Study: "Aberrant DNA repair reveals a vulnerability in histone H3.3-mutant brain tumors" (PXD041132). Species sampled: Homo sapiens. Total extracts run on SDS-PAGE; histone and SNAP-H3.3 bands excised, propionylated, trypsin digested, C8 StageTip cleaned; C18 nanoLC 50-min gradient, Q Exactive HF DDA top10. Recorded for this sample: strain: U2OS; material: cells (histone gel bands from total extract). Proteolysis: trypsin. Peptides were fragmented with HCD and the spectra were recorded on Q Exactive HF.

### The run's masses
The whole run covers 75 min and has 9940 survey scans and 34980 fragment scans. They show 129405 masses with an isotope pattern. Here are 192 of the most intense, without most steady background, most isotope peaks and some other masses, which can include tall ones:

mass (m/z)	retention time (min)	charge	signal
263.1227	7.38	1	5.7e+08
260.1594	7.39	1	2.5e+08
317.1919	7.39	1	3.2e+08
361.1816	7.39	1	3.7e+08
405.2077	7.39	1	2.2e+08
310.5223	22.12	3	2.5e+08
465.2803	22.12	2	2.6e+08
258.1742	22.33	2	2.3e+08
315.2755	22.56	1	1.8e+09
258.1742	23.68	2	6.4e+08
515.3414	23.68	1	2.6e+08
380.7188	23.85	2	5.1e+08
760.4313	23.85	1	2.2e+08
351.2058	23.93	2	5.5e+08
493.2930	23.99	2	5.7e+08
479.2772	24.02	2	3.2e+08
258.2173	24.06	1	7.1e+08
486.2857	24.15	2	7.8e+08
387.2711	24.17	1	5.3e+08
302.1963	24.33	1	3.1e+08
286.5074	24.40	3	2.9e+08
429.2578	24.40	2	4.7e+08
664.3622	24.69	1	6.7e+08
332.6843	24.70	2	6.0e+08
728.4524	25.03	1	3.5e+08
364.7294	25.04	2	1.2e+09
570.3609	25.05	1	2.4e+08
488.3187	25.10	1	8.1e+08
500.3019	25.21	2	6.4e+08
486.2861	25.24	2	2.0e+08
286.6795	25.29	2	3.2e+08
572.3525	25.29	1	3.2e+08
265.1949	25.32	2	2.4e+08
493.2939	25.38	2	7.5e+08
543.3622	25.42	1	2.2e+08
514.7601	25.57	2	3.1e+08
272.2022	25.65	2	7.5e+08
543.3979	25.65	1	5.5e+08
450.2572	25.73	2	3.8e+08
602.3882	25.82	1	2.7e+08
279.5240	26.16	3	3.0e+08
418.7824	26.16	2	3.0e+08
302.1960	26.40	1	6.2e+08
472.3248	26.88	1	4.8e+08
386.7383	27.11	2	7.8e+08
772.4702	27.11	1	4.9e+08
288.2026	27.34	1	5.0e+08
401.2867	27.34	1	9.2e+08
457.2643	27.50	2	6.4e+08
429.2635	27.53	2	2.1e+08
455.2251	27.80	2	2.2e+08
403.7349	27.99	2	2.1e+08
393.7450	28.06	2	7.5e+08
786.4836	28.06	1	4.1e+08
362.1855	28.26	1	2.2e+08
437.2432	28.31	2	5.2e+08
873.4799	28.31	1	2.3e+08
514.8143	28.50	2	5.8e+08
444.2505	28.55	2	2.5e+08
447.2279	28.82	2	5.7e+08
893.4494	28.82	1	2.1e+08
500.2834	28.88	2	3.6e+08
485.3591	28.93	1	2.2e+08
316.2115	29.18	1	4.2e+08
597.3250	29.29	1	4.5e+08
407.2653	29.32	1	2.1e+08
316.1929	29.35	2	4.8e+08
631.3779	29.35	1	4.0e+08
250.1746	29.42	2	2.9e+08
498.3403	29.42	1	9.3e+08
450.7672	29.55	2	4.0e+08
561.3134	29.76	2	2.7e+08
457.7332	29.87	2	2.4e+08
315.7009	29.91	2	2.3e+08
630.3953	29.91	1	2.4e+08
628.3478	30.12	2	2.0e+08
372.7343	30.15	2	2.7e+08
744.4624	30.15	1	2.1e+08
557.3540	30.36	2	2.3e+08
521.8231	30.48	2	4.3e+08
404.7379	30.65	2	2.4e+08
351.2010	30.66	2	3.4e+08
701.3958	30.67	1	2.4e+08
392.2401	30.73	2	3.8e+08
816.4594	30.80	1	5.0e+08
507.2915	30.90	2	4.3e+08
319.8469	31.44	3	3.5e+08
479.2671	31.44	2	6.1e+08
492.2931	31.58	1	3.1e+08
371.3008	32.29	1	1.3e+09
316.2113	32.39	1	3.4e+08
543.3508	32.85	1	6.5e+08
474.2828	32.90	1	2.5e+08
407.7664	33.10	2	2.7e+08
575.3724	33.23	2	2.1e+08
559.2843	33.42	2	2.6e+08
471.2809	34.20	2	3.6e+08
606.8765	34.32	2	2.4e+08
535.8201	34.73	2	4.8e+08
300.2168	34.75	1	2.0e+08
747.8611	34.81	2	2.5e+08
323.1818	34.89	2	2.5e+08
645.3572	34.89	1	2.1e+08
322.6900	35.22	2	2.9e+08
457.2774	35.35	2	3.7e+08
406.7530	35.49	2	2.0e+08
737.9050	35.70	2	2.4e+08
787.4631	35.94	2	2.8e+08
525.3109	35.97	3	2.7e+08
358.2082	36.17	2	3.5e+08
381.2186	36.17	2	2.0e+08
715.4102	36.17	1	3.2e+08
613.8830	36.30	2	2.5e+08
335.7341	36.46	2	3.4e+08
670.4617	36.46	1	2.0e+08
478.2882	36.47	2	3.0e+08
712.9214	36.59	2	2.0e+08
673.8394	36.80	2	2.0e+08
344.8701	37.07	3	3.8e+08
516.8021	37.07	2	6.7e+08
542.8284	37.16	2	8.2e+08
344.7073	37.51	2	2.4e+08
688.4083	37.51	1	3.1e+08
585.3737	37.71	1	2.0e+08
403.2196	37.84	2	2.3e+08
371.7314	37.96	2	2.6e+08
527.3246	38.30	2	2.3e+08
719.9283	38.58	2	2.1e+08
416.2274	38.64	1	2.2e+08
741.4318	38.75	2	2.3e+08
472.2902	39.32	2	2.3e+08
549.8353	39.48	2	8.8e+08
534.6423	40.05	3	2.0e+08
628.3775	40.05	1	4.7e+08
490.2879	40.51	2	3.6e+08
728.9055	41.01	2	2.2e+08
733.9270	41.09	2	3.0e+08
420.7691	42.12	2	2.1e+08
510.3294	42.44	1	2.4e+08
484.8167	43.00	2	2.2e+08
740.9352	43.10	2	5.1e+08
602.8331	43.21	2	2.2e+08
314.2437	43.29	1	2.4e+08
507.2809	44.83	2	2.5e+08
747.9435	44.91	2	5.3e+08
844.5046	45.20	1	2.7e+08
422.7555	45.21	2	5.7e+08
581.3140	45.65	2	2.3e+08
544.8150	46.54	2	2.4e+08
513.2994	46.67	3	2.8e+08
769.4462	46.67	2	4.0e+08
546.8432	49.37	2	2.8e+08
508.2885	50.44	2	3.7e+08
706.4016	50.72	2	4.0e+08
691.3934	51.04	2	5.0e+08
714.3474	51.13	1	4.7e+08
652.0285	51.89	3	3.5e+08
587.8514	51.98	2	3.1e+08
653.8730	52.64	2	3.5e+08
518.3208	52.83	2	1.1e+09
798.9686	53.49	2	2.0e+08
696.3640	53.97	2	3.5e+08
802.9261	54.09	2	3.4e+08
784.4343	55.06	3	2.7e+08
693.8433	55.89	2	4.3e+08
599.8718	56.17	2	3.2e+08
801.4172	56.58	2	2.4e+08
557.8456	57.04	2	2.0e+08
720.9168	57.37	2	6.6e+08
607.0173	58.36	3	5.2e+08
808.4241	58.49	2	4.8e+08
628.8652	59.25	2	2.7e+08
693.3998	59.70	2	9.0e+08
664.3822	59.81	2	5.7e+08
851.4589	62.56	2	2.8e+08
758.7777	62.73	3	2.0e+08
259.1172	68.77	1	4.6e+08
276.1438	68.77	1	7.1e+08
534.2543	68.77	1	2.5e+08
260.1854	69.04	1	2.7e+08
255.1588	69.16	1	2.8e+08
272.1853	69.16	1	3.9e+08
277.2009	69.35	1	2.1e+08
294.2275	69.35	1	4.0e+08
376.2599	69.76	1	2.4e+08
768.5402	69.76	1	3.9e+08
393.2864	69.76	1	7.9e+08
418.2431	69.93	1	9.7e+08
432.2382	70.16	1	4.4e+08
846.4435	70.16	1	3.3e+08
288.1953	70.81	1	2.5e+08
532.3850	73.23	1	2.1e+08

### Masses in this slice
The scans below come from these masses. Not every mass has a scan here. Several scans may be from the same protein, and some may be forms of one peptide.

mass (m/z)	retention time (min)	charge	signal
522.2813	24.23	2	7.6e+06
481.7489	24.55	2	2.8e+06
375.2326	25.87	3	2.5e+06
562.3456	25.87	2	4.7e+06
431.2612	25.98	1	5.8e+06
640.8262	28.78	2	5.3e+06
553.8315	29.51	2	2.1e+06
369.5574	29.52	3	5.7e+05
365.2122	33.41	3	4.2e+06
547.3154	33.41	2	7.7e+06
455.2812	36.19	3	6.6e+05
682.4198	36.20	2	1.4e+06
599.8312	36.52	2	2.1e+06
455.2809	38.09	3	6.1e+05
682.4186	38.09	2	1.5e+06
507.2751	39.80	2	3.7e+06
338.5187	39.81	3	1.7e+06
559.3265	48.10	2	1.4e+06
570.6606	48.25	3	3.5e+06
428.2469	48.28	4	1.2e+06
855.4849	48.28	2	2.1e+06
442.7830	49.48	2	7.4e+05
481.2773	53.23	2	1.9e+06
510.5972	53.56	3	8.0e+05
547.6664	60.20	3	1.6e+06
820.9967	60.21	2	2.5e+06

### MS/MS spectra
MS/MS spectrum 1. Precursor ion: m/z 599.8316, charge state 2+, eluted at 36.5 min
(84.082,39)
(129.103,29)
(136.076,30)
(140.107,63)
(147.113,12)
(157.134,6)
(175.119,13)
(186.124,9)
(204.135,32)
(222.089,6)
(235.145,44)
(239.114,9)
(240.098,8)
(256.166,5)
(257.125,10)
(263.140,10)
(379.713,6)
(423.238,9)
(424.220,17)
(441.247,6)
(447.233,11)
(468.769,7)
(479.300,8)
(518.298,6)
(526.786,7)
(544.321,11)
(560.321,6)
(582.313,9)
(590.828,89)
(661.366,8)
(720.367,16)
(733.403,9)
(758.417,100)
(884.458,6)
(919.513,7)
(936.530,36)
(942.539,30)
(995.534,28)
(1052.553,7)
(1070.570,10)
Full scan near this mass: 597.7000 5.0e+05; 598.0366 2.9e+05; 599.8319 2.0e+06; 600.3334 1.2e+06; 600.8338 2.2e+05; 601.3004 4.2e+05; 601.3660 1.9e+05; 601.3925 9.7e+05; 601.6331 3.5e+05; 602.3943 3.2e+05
Explained peaks: 147.11: y1 +K, 204.14: y2 +G, 479.30: y4 +FK, 936.53: y8, 468.77: y8²⁺, 518.30: y9²⁺ +V, 263.14: b2 +YV, 720.37: b6, 995.53: b8 +FK, 1052.55: b9 +G, 526.79: b9²⁺, 129.10: y1-H2O, 186.12: y2-H2O, 733.40: y6-NH3, 235.15: a2, 590.83: precursor-H2O²⁺, 84.08: K-NH3 immonium, 136.08: Y immonium
Likeliest peptide: YVSVRDFKGK
P(correct): 99%

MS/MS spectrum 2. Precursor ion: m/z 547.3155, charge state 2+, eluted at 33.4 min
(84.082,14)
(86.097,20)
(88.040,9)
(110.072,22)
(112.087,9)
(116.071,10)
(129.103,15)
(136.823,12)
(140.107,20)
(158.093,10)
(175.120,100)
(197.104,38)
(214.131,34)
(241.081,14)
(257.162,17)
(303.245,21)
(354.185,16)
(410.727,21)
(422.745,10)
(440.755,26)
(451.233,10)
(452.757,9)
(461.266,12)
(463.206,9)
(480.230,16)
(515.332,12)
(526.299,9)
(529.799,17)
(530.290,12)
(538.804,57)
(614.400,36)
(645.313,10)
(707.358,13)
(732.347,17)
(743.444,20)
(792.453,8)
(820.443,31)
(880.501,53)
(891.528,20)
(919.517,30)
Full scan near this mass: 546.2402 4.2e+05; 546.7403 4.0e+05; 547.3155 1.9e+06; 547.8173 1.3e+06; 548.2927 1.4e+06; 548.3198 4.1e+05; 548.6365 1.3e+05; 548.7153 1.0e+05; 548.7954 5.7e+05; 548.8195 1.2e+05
Explained peaks: 175.12: y1 +R, 515.33: y5, 614.40: y6 +V, 743.44: y7 +E, 880.50: y8 +H, 440.76: y8²⁺, 214.13: b2 +GR, 480.23: b4 +HE, 707.36: b7 +VGA, 354.19: b7²⁺, 820.44: b8 +L, 410.73: b8²⁺, 919.52: b9 +V, 158.09: y1-NH3, 257.16: y2-NH3, 197.10: b2-NH3, 463.21: b4-NH3, 792.45: a8, 538.80: precursor-NH3²⁺, 86.10: L/I immonium, 110.07: H immonium, 112.09: R-NH3 immonium
Likeliest peptide: GRHEVGALVR
P(correct): 99%

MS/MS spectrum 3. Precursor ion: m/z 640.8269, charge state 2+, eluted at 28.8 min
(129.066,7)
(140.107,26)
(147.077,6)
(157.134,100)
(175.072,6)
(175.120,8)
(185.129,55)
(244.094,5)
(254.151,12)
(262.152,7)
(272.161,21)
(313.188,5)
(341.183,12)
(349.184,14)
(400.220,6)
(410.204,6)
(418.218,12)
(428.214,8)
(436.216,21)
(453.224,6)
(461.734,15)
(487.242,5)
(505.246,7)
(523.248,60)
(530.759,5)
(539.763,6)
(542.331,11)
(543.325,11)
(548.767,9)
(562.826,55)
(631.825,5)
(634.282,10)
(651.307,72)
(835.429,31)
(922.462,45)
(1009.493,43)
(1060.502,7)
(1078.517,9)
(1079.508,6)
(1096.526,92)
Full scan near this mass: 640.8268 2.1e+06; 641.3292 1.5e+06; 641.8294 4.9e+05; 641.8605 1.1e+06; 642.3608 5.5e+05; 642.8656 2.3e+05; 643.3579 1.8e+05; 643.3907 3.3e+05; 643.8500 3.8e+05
Explained peaks: 175.12: y1 +R, 262.15: y2 +S, 349.18: y3 +S, 436.22: y4 +S, 523.25: y5 +S, 651.31: y6 +Q, 835.43: y7 +K(prop), 418.22: y7²⁺, 922.46: y8 +S, 461.73: y8²⁺, 1009.49: y9 +S, 505.25: y9²⁺, 1096.53: y10 +S, 548.77: y10²⁺, 185.13: b2 +AL, 272.16: b3 +S, 634.28: y6-NH3, 453.22: y8-NH3²⁺, 1078.52: y10-H2O, 1079.51: y10-NH3, 539.76: y10-H2O²⁺, 254.15: b3-H2O, 341.18: b4-H2O, 428.21: b5-H2O, 157.13: a2, 631.83: precursor-H2O²⁺, 147.08: internal-SS-CO, 175.07: internal-SS, 313.19: internal-K(prop)Q, 400.22: internal-SK(prop)Q
Likeliest peptide: ALSSSK(prop)QSSSSR
P(correct): 90%

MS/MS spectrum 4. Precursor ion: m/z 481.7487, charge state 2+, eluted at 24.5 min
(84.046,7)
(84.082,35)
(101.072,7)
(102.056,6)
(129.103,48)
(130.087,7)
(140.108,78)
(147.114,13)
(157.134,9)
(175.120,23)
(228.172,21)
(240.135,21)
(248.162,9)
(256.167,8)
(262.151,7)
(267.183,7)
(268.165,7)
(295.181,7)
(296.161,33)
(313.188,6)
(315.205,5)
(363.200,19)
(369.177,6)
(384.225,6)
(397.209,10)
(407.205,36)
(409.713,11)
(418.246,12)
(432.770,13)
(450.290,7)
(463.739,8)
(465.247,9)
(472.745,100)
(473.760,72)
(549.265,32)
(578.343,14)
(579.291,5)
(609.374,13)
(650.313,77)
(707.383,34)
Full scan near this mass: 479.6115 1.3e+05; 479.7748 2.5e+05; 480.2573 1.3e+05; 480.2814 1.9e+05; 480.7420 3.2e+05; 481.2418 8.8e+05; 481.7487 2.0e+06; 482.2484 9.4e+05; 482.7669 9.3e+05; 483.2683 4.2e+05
Explained peaks: 175.12: y1 +R, 262.15: y2 +S, 363.20: y3 +T, 549.27: y5 +GE, 650.31: y6 +T, 313.19: b2 +QK(prop), 295.18: b2-H2O, 296.16: b2-NH3, 397.21: b3-NH3, 101.07: a1, 472.75: precursor-H2O²⁺, 84.05: E-H2O immonium, 102.06: E immonium
Likeliest peptide: QK(prop)TGETSR
P(correct): 90%

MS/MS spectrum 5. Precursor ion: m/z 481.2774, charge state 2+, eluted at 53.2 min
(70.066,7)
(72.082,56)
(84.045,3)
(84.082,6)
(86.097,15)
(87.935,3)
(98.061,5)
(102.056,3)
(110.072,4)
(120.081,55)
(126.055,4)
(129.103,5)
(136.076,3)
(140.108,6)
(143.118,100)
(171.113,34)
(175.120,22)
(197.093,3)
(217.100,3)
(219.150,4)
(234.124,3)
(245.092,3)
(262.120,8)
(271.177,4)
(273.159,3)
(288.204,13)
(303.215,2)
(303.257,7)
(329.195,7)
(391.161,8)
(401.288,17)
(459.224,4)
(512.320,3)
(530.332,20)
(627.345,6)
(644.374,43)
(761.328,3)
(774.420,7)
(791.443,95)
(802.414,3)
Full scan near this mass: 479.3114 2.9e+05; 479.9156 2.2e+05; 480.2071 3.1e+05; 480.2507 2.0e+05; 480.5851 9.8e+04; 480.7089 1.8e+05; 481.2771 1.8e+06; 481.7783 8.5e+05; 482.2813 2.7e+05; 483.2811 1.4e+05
Explained peaks: 175.12: y1 +R, 288.20: y2 +L, 401.29: y3 +I, 530.33: y4 +E, 644.37: y5 +N, 791.44: y6 +F, 171.11: b2 +AV, 271.18: y2-NH3, 512.32: y4-H2O, 627.35: y5-NH3, 774.42: y6-NH3, 143.12: a2, 234.12: internal-FN-CO, 262.12: internal-FN, 391.16: internal-FNE, 72.08: V immonium, 84.05: E-H2O immonium, 86.10: L/I immonium, 102.06: E immonium, 120.08: F immonium
Likeliest peptide: AVFNEILR
P(correct): 99%

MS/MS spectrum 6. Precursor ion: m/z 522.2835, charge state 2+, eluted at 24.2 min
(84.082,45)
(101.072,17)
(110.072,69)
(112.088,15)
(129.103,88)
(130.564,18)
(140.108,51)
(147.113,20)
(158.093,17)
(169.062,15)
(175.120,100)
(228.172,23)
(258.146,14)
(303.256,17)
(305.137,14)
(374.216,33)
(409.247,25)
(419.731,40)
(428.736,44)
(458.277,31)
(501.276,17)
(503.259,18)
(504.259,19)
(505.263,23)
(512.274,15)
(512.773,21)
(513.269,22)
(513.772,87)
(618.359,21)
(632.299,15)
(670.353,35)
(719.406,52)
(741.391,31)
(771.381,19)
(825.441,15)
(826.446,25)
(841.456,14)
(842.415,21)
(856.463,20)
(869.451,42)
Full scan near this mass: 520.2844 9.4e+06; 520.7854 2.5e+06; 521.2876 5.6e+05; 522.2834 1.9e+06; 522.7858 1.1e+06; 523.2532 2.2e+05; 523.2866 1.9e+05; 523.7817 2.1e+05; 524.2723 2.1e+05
Explained peaks: 175.12: y1 +R, 374.22: y3 +AQ, 503.26: y4 +E, 632.30: y5 +E, 670.35: b5, 741.39: b6 +A, 869.45: b7 +Q, 158.09: y1-NH3, 771.38: y6-NH3, 842.42: y7-NH3, 228.17: a2, 841.46: a7, 513.77: precursor-NH3²⁺, 101.07: Q immonium, 112.09: R-NH3 immonium
Likeliest peptide: K(prop)AREEAQR
P(correct): 90%

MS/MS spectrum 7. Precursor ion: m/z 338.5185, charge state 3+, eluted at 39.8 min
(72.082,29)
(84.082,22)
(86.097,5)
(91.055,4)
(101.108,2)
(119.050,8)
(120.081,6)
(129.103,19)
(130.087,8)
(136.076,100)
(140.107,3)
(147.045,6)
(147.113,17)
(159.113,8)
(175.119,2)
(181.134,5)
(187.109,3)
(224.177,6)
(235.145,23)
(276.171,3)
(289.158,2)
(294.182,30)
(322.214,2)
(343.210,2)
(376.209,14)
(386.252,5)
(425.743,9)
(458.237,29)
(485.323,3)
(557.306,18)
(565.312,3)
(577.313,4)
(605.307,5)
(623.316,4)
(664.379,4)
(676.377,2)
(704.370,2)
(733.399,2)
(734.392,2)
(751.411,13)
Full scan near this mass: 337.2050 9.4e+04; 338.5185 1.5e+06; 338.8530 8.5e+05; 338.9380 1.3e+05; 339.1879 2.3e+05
Compared with scan 1, the neutral mass is about 185.11 Da lighter. Recurring here: that scan's y1. Moved by the same mass, divided by the ion's charge: that scan's y4 to 294.18 (y2 here), y8 to 751.41 (y6 here), y8²⁺ to 376.21 (y6²⁺ here), y9²⁺ to 425.74 (y7²⁺ here).
Explained peaks: 147.11: y1 +K, 294.18: y2 +F, 565.31: y4 +RD, 664.38: y5 +V, 751.41: y6 +S, 376.21: y6²⁺, 425.74: y7²⁺ +V, 129.10: y1-H2O, 130.09: y1-NH3, 276.17: y2-H2O, 733.40: y6-H2O, 734.39: y6-NH3, 235.15: a2, 159.11: internal-VS-CO, 187.11: internal-VS, 343.21: internal-SVR, 458.24: internal-SVRD, 72.08: V immonium, 84.08: K-NH3 immonium, 101.11: K immonium, 120.08: F immonium, 136.08: Y immonium
Likeliest peptide: YVSVRDFK
P(correct): 99%

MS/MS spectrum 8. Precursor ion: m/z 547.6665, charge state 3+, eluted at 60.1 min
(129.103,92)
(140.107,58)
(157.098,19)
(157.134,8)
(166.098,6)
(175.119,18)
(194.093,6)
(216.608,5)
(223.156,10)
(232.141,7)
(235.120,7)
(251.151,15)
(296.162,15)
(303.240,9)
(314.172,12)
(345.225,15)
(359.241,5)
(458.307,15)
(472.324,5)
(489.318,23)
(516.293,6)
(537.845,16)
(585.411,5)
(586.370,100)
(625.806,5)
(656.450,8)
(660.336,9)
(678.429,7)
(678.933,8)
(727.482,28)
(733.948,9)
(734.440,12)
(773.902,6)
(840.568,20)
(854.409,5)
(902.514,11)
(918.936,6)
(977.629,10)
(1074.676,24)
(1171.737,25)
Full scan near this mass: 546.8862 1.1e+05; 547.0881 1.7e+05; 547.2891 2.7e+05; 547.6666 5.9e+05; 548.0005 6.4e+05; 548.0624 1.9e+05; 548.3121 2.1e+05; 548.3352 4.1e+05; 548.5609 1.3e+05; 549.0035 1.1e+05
Explained peaks: 175.12: y1 +R, 359.24: y3 +LA, 472.32: y4 +I, 585.41: y5 +L, 656.45: y6 +A, 727.48: y7 +A, 840.57: y8 +L, 977.63: y9 +H, 489.32: y9²⁺, 1074.68: y10 +P, 537.85: y10²⁺, 1171.74: y11 +P, 586.37: y11²⁺, 678.43: y12²⁺ +K(prop), 157.10: b2 +GV, 733.95: b14²⁺, 734.44: y13-NH3²⁺, 129.10: a2, 223.16: internal-HL-CO, 235.12: internal-PH, 251.15: internal-HL, 296.16: internal-EK(prop)-H2O, 314.17: internal-EK(prop), 516.29: internal-K(prop)PPH, 678.93: y12²⁺ M+1
Likeliest peptide: GVEK(prop)PPHLAALILAR
P(correct): 90%

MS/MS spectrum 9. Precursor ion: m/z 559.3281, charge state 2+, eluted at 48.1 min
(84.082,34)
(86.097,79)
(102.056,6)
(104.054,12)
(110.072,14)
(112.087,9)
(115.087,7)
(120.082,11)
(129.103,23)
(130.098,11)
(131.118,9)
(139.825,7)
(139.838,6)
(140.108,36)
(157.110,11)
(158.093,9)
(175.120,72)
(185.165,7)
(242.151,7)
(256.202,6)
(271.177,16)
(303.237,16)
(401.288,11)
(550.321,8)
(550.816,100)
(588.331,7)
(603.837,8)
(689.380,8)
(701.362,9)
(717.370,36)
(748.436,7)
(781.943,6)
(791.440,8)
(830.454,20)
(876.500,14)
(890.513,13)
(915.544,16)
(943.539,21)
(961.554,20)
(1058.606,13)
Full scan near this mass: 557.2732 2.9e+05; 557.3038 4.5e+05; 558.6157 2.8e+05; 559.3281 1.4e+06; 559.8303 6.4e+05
Compared with scan 5, this peptide measures about 156.10 Da heavier. The peaks in common include that scan's y1, y3 and y6.
Explained peaks: 175.12: y1 +R, 401.29: y3 +IL, 791.44: y6 +FNE, 890.51: y7 +V, 961.55: y8 +A, 588.33: b5, 717.37: b6 +E, 830.45: b7 +I, 943.54: b8 +L, 157.11: y1-H2O, 158.09: y1-NH3, 271.18: y2-NH3, 915.54: a8, 550.32: precursor-H2O²⁺, 550.82: precursor-NH3²⁺, 86.10: L/I immonium, 102.06: E immonium, 112.09: R-NH3 immonium, 120.08: F immonium
Likeliest peptide: RAVFNEILR
P(correct): 99%

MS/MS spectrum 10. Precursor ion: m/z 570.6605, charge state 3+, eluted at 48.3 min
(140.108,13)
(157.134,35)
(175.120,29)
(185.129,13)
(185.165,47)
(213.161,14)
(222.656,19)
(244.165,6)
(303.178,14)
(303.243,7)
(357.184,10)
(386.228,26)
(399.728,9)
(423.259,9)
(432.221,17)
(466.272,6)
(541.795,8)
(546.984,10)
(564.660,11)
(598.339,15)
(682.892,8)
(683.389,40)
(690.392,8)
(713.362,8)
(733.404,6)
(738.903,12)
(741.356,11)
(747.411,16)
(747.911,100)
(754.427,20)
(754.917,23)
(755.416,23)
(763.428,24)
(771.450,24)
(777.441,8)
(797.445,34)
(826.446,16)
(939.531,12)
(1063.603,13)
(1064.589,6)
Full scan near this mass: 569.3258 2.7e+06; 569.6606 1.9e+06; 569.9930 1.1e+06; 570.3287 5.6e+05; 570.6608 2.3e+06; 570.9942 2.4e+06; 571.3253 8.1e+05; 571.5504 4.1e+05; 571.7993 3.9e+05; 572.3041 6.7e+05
Explained peaks: 175.12: y1 +R, 222.66: y3²⁺ +LR, 771.45: y6 +PTE, 386.23: y6²⁺, 466.27: y11³⁺, 763.43: y12²⁺ +E, 546.98: y13³⁺ +L, 185.13: b2 +AL, 713.36: b6, 357.18: b6²⁺, 826.45: b7 +L, 939.53: b8 +I, 754.43: y6-NH3, 754.92: y12-NH3²⁺, 157.13: a2, 564.66: precursor-H2O³⁺, 755.42: y12-NH3²⁺ M+1
Likeliest peptide: ALEENRLIPTELRR
P(correct): 99%

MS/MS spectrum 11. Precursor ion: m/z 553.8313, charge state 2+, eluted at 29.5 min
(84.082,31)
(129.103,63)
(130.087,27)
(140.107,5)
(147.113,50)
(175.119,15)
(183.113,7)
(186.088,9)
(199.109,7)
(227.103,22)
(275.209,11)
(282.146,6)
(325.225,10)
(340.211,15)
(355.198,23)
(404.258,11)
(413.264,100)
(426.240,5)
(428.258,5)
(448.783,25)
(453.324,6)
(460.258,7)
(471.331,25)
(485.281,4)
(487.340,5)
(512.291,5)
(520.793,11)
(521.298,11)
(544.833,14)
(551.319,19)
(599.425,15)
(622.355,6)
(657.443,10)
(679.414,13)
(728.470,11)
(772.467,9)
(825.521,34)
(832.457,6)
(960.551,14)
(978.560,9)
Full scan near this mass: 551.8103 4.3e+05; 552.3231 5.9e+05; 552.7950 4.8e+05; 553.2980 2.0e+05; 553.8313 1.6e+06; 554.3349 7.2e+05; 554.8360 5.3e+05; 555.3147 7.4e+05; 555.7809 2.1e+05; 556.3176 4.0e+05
Explained peaks: 147.11: y1 +K, 275.21: y2 +K, 471.33: y4 +PV, 599.43: y5 +K, 728.47: y6 +E, 825.52: y7 +P, 413.26: y7²⁺, 448.78: y8²⁺ +A, 282.15: b3 +(pyro)-QVA, 832.46: b8, 960.55: b9 +K, 129.10: y1-H2O, 130.09: y1-NH3, 404.26: y7-H2O²⁺, 183.11: a2, 544.83: precursor-H2O²⁺, 199.11: internal-PE-CO, 227.10: internal-PE, 325.23: internal-KPV, 355.20: internal-PEK, 551.32: internal-PEKPV, 679.41: internal-PEKPVK, 84.08: K-NH3 immonium
Likeliest peptide: (pyro)-QVAPEKPVKK
P(correct): 99%

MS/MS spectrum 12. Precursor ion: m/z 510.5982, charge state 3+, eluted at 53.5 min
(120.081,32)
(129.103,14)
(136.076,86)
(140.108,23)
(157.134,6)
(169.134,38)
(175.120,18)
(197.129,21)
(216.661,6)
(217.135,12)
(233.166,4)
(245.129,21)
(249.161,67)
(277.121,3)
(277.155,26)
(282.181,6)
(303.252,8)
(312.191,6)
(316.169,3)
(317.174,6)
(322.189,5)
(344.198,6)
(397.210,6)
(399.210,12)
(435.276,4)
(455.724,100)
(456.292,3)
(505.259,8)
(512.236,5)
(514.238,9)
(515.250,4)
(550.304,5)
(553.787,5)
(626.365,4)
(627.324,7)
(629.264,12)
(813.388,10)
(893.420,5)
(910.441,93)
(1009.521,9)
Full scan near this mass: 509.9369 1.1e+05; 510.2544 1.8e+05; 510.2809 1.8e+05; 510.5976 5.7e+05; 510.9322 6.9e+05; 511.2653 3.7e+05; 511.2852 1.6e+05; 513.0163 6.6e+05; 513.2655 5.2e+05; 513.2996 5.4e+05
Explained peaks: 175.12: y1 +R, 399.21: y3 +SH, 514.24: y4 +D, 629.26: y5 +D, 813.39: y6 +K(prop), 910.44: y7 +P, 455.72: y7²⁺, 1009.52: y8 +V, 505.26: y8²⁺, 553.79: y9²⁺ +P, 627.32: y10²⁺ +F, 277.16: b2 +YL, 893.42: y7-NH3, 249.16: a2, 169.13: internal-PV-CO, 197.13: internal-PV, 217.14: internal-FP-CO, 245.13: internal-FP, 282.18: internal-PK(prop), 344.20: internal-FPV, 397.21: internal-PK(prop)D, 512.24: internal-PK(prop)DD, 120.08: F immonium, 136.08: Y immonium
Likeliest peptide: YLFPVPK(prop)DDSHR
P(correct): 90%

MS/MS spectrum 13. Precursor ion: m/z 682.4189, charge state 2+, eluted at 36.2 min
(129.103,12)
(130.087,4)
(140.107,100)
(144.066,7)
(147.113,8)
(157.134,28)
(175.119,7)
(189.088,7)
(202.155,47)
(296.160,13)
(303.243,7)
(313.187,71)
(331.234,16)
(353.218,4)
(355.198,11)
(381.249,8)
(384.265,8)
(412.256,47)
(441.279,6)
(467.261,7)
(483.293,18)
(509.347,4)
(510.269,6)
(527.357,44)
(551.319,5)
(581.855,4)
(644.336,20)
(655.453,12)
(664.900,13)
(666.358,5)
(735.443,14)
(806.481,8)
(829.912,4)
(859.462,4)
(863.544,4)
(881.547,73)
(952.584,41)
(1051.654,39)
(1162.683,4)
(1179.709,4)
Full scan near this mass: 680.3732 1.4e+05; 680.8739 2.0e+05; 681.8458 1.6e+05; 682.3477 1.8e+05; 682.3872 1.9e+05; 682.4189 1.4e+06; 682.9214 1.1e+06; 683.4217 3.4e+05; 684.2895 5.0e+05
Explained peaks: 147.11: y1 +K, 331.23: y2 +K(prop), 527.36: y4 +PV, 655.45: y5 +K, 881.55: y7 +PE, 441.28: y7²⁺, 952.58: y8 +A, 1051.65: y9 +V, 1179.71: y10 +Q, 313.19: b2 +K(prop)Q, 412.26: b3 +V, 483.29: b4 +A, 355.20: b6²⁺ +PE, 129.10: y1-H2O, 130.09: y1-NH3, 509.35: y4-H2O, 863.54: y7-H2O, 1162.68: y10-NH3, 296.16: b2-NH3, 157.13: a1, 384.27: a3, 381.25: internal-PVK(prop), 551.32: internal-PEKPV, 735.44: internal-PEKPVK(prop)
Likeliest peptide: K(prop)QVAPEKPVK(prop)K
P(correct): 90%

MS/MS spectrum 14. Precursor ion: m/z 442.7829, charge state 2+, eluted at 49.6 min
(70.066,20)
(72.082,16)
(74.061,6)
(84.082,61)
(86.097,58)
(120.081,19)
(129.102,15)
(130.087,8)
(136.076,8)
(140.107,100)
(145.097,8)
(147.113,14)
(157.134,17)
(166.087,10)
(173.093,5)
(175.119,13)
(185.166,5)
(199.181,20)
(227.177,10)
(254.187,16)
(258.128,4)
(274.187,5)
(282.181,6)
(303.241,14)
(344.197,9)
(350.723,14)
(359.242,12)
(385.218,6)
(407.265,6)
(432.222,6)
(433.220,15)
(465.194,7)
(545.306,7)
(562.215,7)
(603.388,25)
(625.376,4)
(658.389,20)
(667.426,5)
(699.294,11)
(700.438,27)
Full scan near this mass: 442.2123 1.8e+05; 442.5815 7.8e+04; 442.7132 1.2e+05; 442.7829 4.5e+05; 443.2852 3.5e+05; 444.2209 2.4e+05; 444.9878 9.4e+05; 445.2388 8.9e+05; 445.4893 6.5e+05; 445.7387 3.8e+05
Explained peaks: 147.11: y1 +K, 407.27: y3 +FL, 603.39: y5 +PV, 700.44: y6 +P, 350.72: y6²⁺, 282.18: b2 +K(prop)P, 625.38: b5 +PVF, 129.10: y1-H2O, 130.09: y1-NH3, 157.13: a1, 254.19: a2, 344.20: internal-PVF, 70.07: P immonium, 72.08: V immonium, 84.08: K-NH3 immonium, 86.10: L/I immonium, 120.08: F immonium
Likeliest peptide: K(prop)PPVFLK
P(correct): 90%

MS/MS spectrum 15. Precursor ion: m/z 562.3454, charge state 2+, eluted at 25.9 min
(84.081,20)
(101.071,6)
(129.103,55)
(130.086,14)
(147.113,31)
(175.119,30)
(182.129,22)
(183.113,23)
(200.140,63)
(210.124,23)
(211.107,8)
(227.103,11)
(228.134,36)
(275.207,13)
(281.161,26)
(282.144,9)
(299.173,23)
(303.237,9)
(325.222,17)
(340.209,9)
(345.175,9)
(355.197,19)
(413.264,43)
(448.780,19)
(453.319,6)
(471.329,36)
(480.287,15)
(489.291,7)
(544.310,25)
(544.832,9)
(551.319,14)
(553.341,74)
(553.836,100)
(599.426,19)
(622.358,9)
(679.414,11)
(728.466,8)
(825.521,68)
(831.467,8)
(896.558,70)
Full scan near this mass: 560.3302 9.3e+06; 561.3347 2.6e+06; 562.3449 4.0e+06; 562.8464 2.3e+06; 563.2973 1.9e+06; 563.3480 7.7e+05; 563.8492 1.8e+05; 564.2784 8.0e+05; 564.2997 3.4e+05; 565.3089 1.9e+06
Compared with scan 11, this peptide measures about 17.03 Da heavier. The peaks in common include that scan's y1, y2, y4, y5, y6, y7, y7²⁺ and y8²⁺. Shifted by that mass: that scan's b3 to 299.17.
Explained peaks: 147.11: y1 +K, 275.21: y2 +K, 471.33: y4 +PV, 599.43: y5 +K, 728.47: y6 +E, 825.52: y7 +P, 413.26: y7²⁺, 896.56: y8 +A, 448.78: y8²⁺, 228.13: b2 +QV, 299.17: b3 +A, 489.29: b9²⁺, 129.10: y1-H2O, 130.09: y1-NH3, 453.32: y4-H2O, 210.12: b2-H2O, 211.11: b2-NH3, 281.16: b3-H2O, 282.14: b3-NH3, 831.47: b8-H2O, 480.29: b9-H2O²⁺, 101.07: a1, 200.14: a2, 553.34: precursor-H2O²⁺, 553.84: precursor-NH3²⁺, 227.10: internal-PE, 325.22: internal-KPV, 355.20: internal-PEK, 551.32: internal-PEKPV, 679.41: internal-PEKPVK, 84.08: K-NH3 immonium
Likeliest peptide: QVAPEKPVKK
P(correct): 99%

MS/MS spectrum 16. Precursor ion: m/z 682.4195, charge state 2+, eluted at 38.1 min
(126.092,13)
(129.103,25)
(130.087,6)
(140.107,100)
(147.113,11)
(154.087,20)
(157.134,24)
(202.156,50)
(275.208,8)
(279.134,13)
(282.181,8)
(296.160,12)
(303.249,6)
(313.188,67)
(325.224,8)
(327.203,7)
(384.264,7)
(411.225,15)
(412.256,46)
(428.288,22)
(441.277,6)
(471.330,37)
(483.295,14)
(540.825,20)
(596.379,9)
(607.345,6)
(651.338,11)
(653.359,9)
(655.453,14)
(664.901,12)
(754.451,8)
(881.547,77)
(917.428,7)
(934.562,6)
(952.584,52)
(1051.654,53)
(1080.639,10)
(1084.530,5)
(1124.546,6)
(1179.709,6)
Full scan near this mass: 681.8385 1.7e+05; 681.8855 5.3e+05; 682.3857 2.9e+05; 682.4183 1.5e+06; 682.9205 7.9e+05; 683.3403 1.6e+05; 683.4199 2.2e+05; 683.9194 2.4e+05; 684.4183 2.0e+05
The same precursor as scan 13, but 2 min later. A modification may sit on another residue here, which would move the fragments between the two sites. Shared peaks include scan 13's b4, y1, y5, y7, y7²⁺, y8, y9 and y10.
Explained peaks: 147.11: y1 +K, 275.21: y2 +K, 471.33: y4 +PV, 655.45: y5 +K(prop), 881.55: y7 +PE, 441.28: y7²⁺, 952.58: y8 +A, 1051.65: y9 +V, 1179.71: y10 +Q, 313.19: b2 +K(prop)Q, 412.26: b3 +V, 483.30: b4 +A, 129.10: y1-H2O, 130.09: y1-NH3, 296.16: b2-NH3, 157.13: a1, 384.26: a3, 282.18: internal-K(prop)P, 325.22: internal-PVK, 411.23: internal-PEK(prop), 607.35: internal-PEK(prop)PV
Likeliest peptide: K(prop)QVAPEK(prop)PVKK
P(correct): 90%

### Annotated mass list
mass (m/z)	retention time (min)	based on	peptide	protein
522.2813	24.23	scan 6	K(prop)AREEAQR	IMP4
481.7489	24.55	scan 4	QK(prop)TGETSR	SUB1
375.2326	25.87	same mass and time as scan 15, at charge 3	QVAPEKPVKK	SUB1
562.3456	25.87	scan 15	QVAPEKPVKK	SUB1
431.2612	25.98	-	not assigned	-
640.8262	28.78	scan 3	ALSSSK(prop)QSSSSR	SUB1
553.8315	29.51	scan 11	(pyro)-QVAPEKPVKK	SUB1
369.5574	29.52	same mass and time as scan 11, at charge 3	(pyro)-QVAPEKPVKK	SUB1
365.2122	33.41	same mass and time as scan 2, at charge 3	GRHEVGALVR	IMP4
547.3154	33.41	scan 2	GRHEVGALVR	IMP4
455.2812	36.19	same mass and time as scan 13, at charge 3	K(prop)QVAPEKPVK(prop)K	SUB1
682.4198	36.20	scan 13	K(prop)QVAPEKPVK(prop)K	SUB1
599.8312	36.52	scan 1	YVSVRDFKGK	SUB1
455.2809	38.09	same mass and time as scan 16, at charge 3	K(prop)QVAPEK(prop)PVKK	SUB1
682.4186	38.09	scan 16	K(prop)QVAPEK(prop)PVKK	SUB1
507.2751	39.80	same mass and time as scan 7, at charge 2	YVSVRDFK	SUB1
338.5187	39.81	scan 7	YVSVRDFK	SUB1
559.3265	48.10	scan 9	RAVFNEILR	HS1BP3
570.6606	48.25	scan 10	ALEENRLIPTELRR	IMP4
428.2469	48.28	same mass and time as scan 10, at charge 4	ALEENRLIPTELRR	IMP4
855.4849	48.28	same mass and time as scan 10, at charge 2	ALEENRLIPTELRR	IMP4
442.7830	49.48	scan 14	K(prop)PPVFLK	FAHD2A (or a close relative)
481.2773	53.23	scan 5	AVFNEILR	HS1BP3
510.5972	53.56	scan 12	YLFPVPK(prop)DDSHR	IMP4
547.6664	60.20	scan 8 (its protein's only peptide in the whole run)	GVEK(prop)PPHLAALILAR	CMAS (rests on one peptide)
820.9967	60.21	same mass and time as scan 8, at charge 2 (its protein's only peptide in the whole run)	GVEK(prop)PPHLAALILAR	CMAS (rests on one peptide)

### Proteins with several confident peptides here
- Scans 1, 3, 4, 7, 11, 13, 15 and 16: 6 peptides of Activated RNA polymerase II transcriptional coactivator p15 (SUB1, P53999). These scans cover residues 29-59 and 71-80 of its 127 residues.
- Scans 2, 6, 10 and 12: 4 peptides of U3 small nucleolar ribonucleoprotein protein IMP4 (IMP4, Q96G21). These scans cover residues 16-23, 35-48, 117-126 and 205-216 of its 291 residues.
- Scans 5 and 9: 2 peptides of HCLS1-binding protein 3 (HS1BP3, Q53T59). These scans cover residues 109-117 of its 392 residues.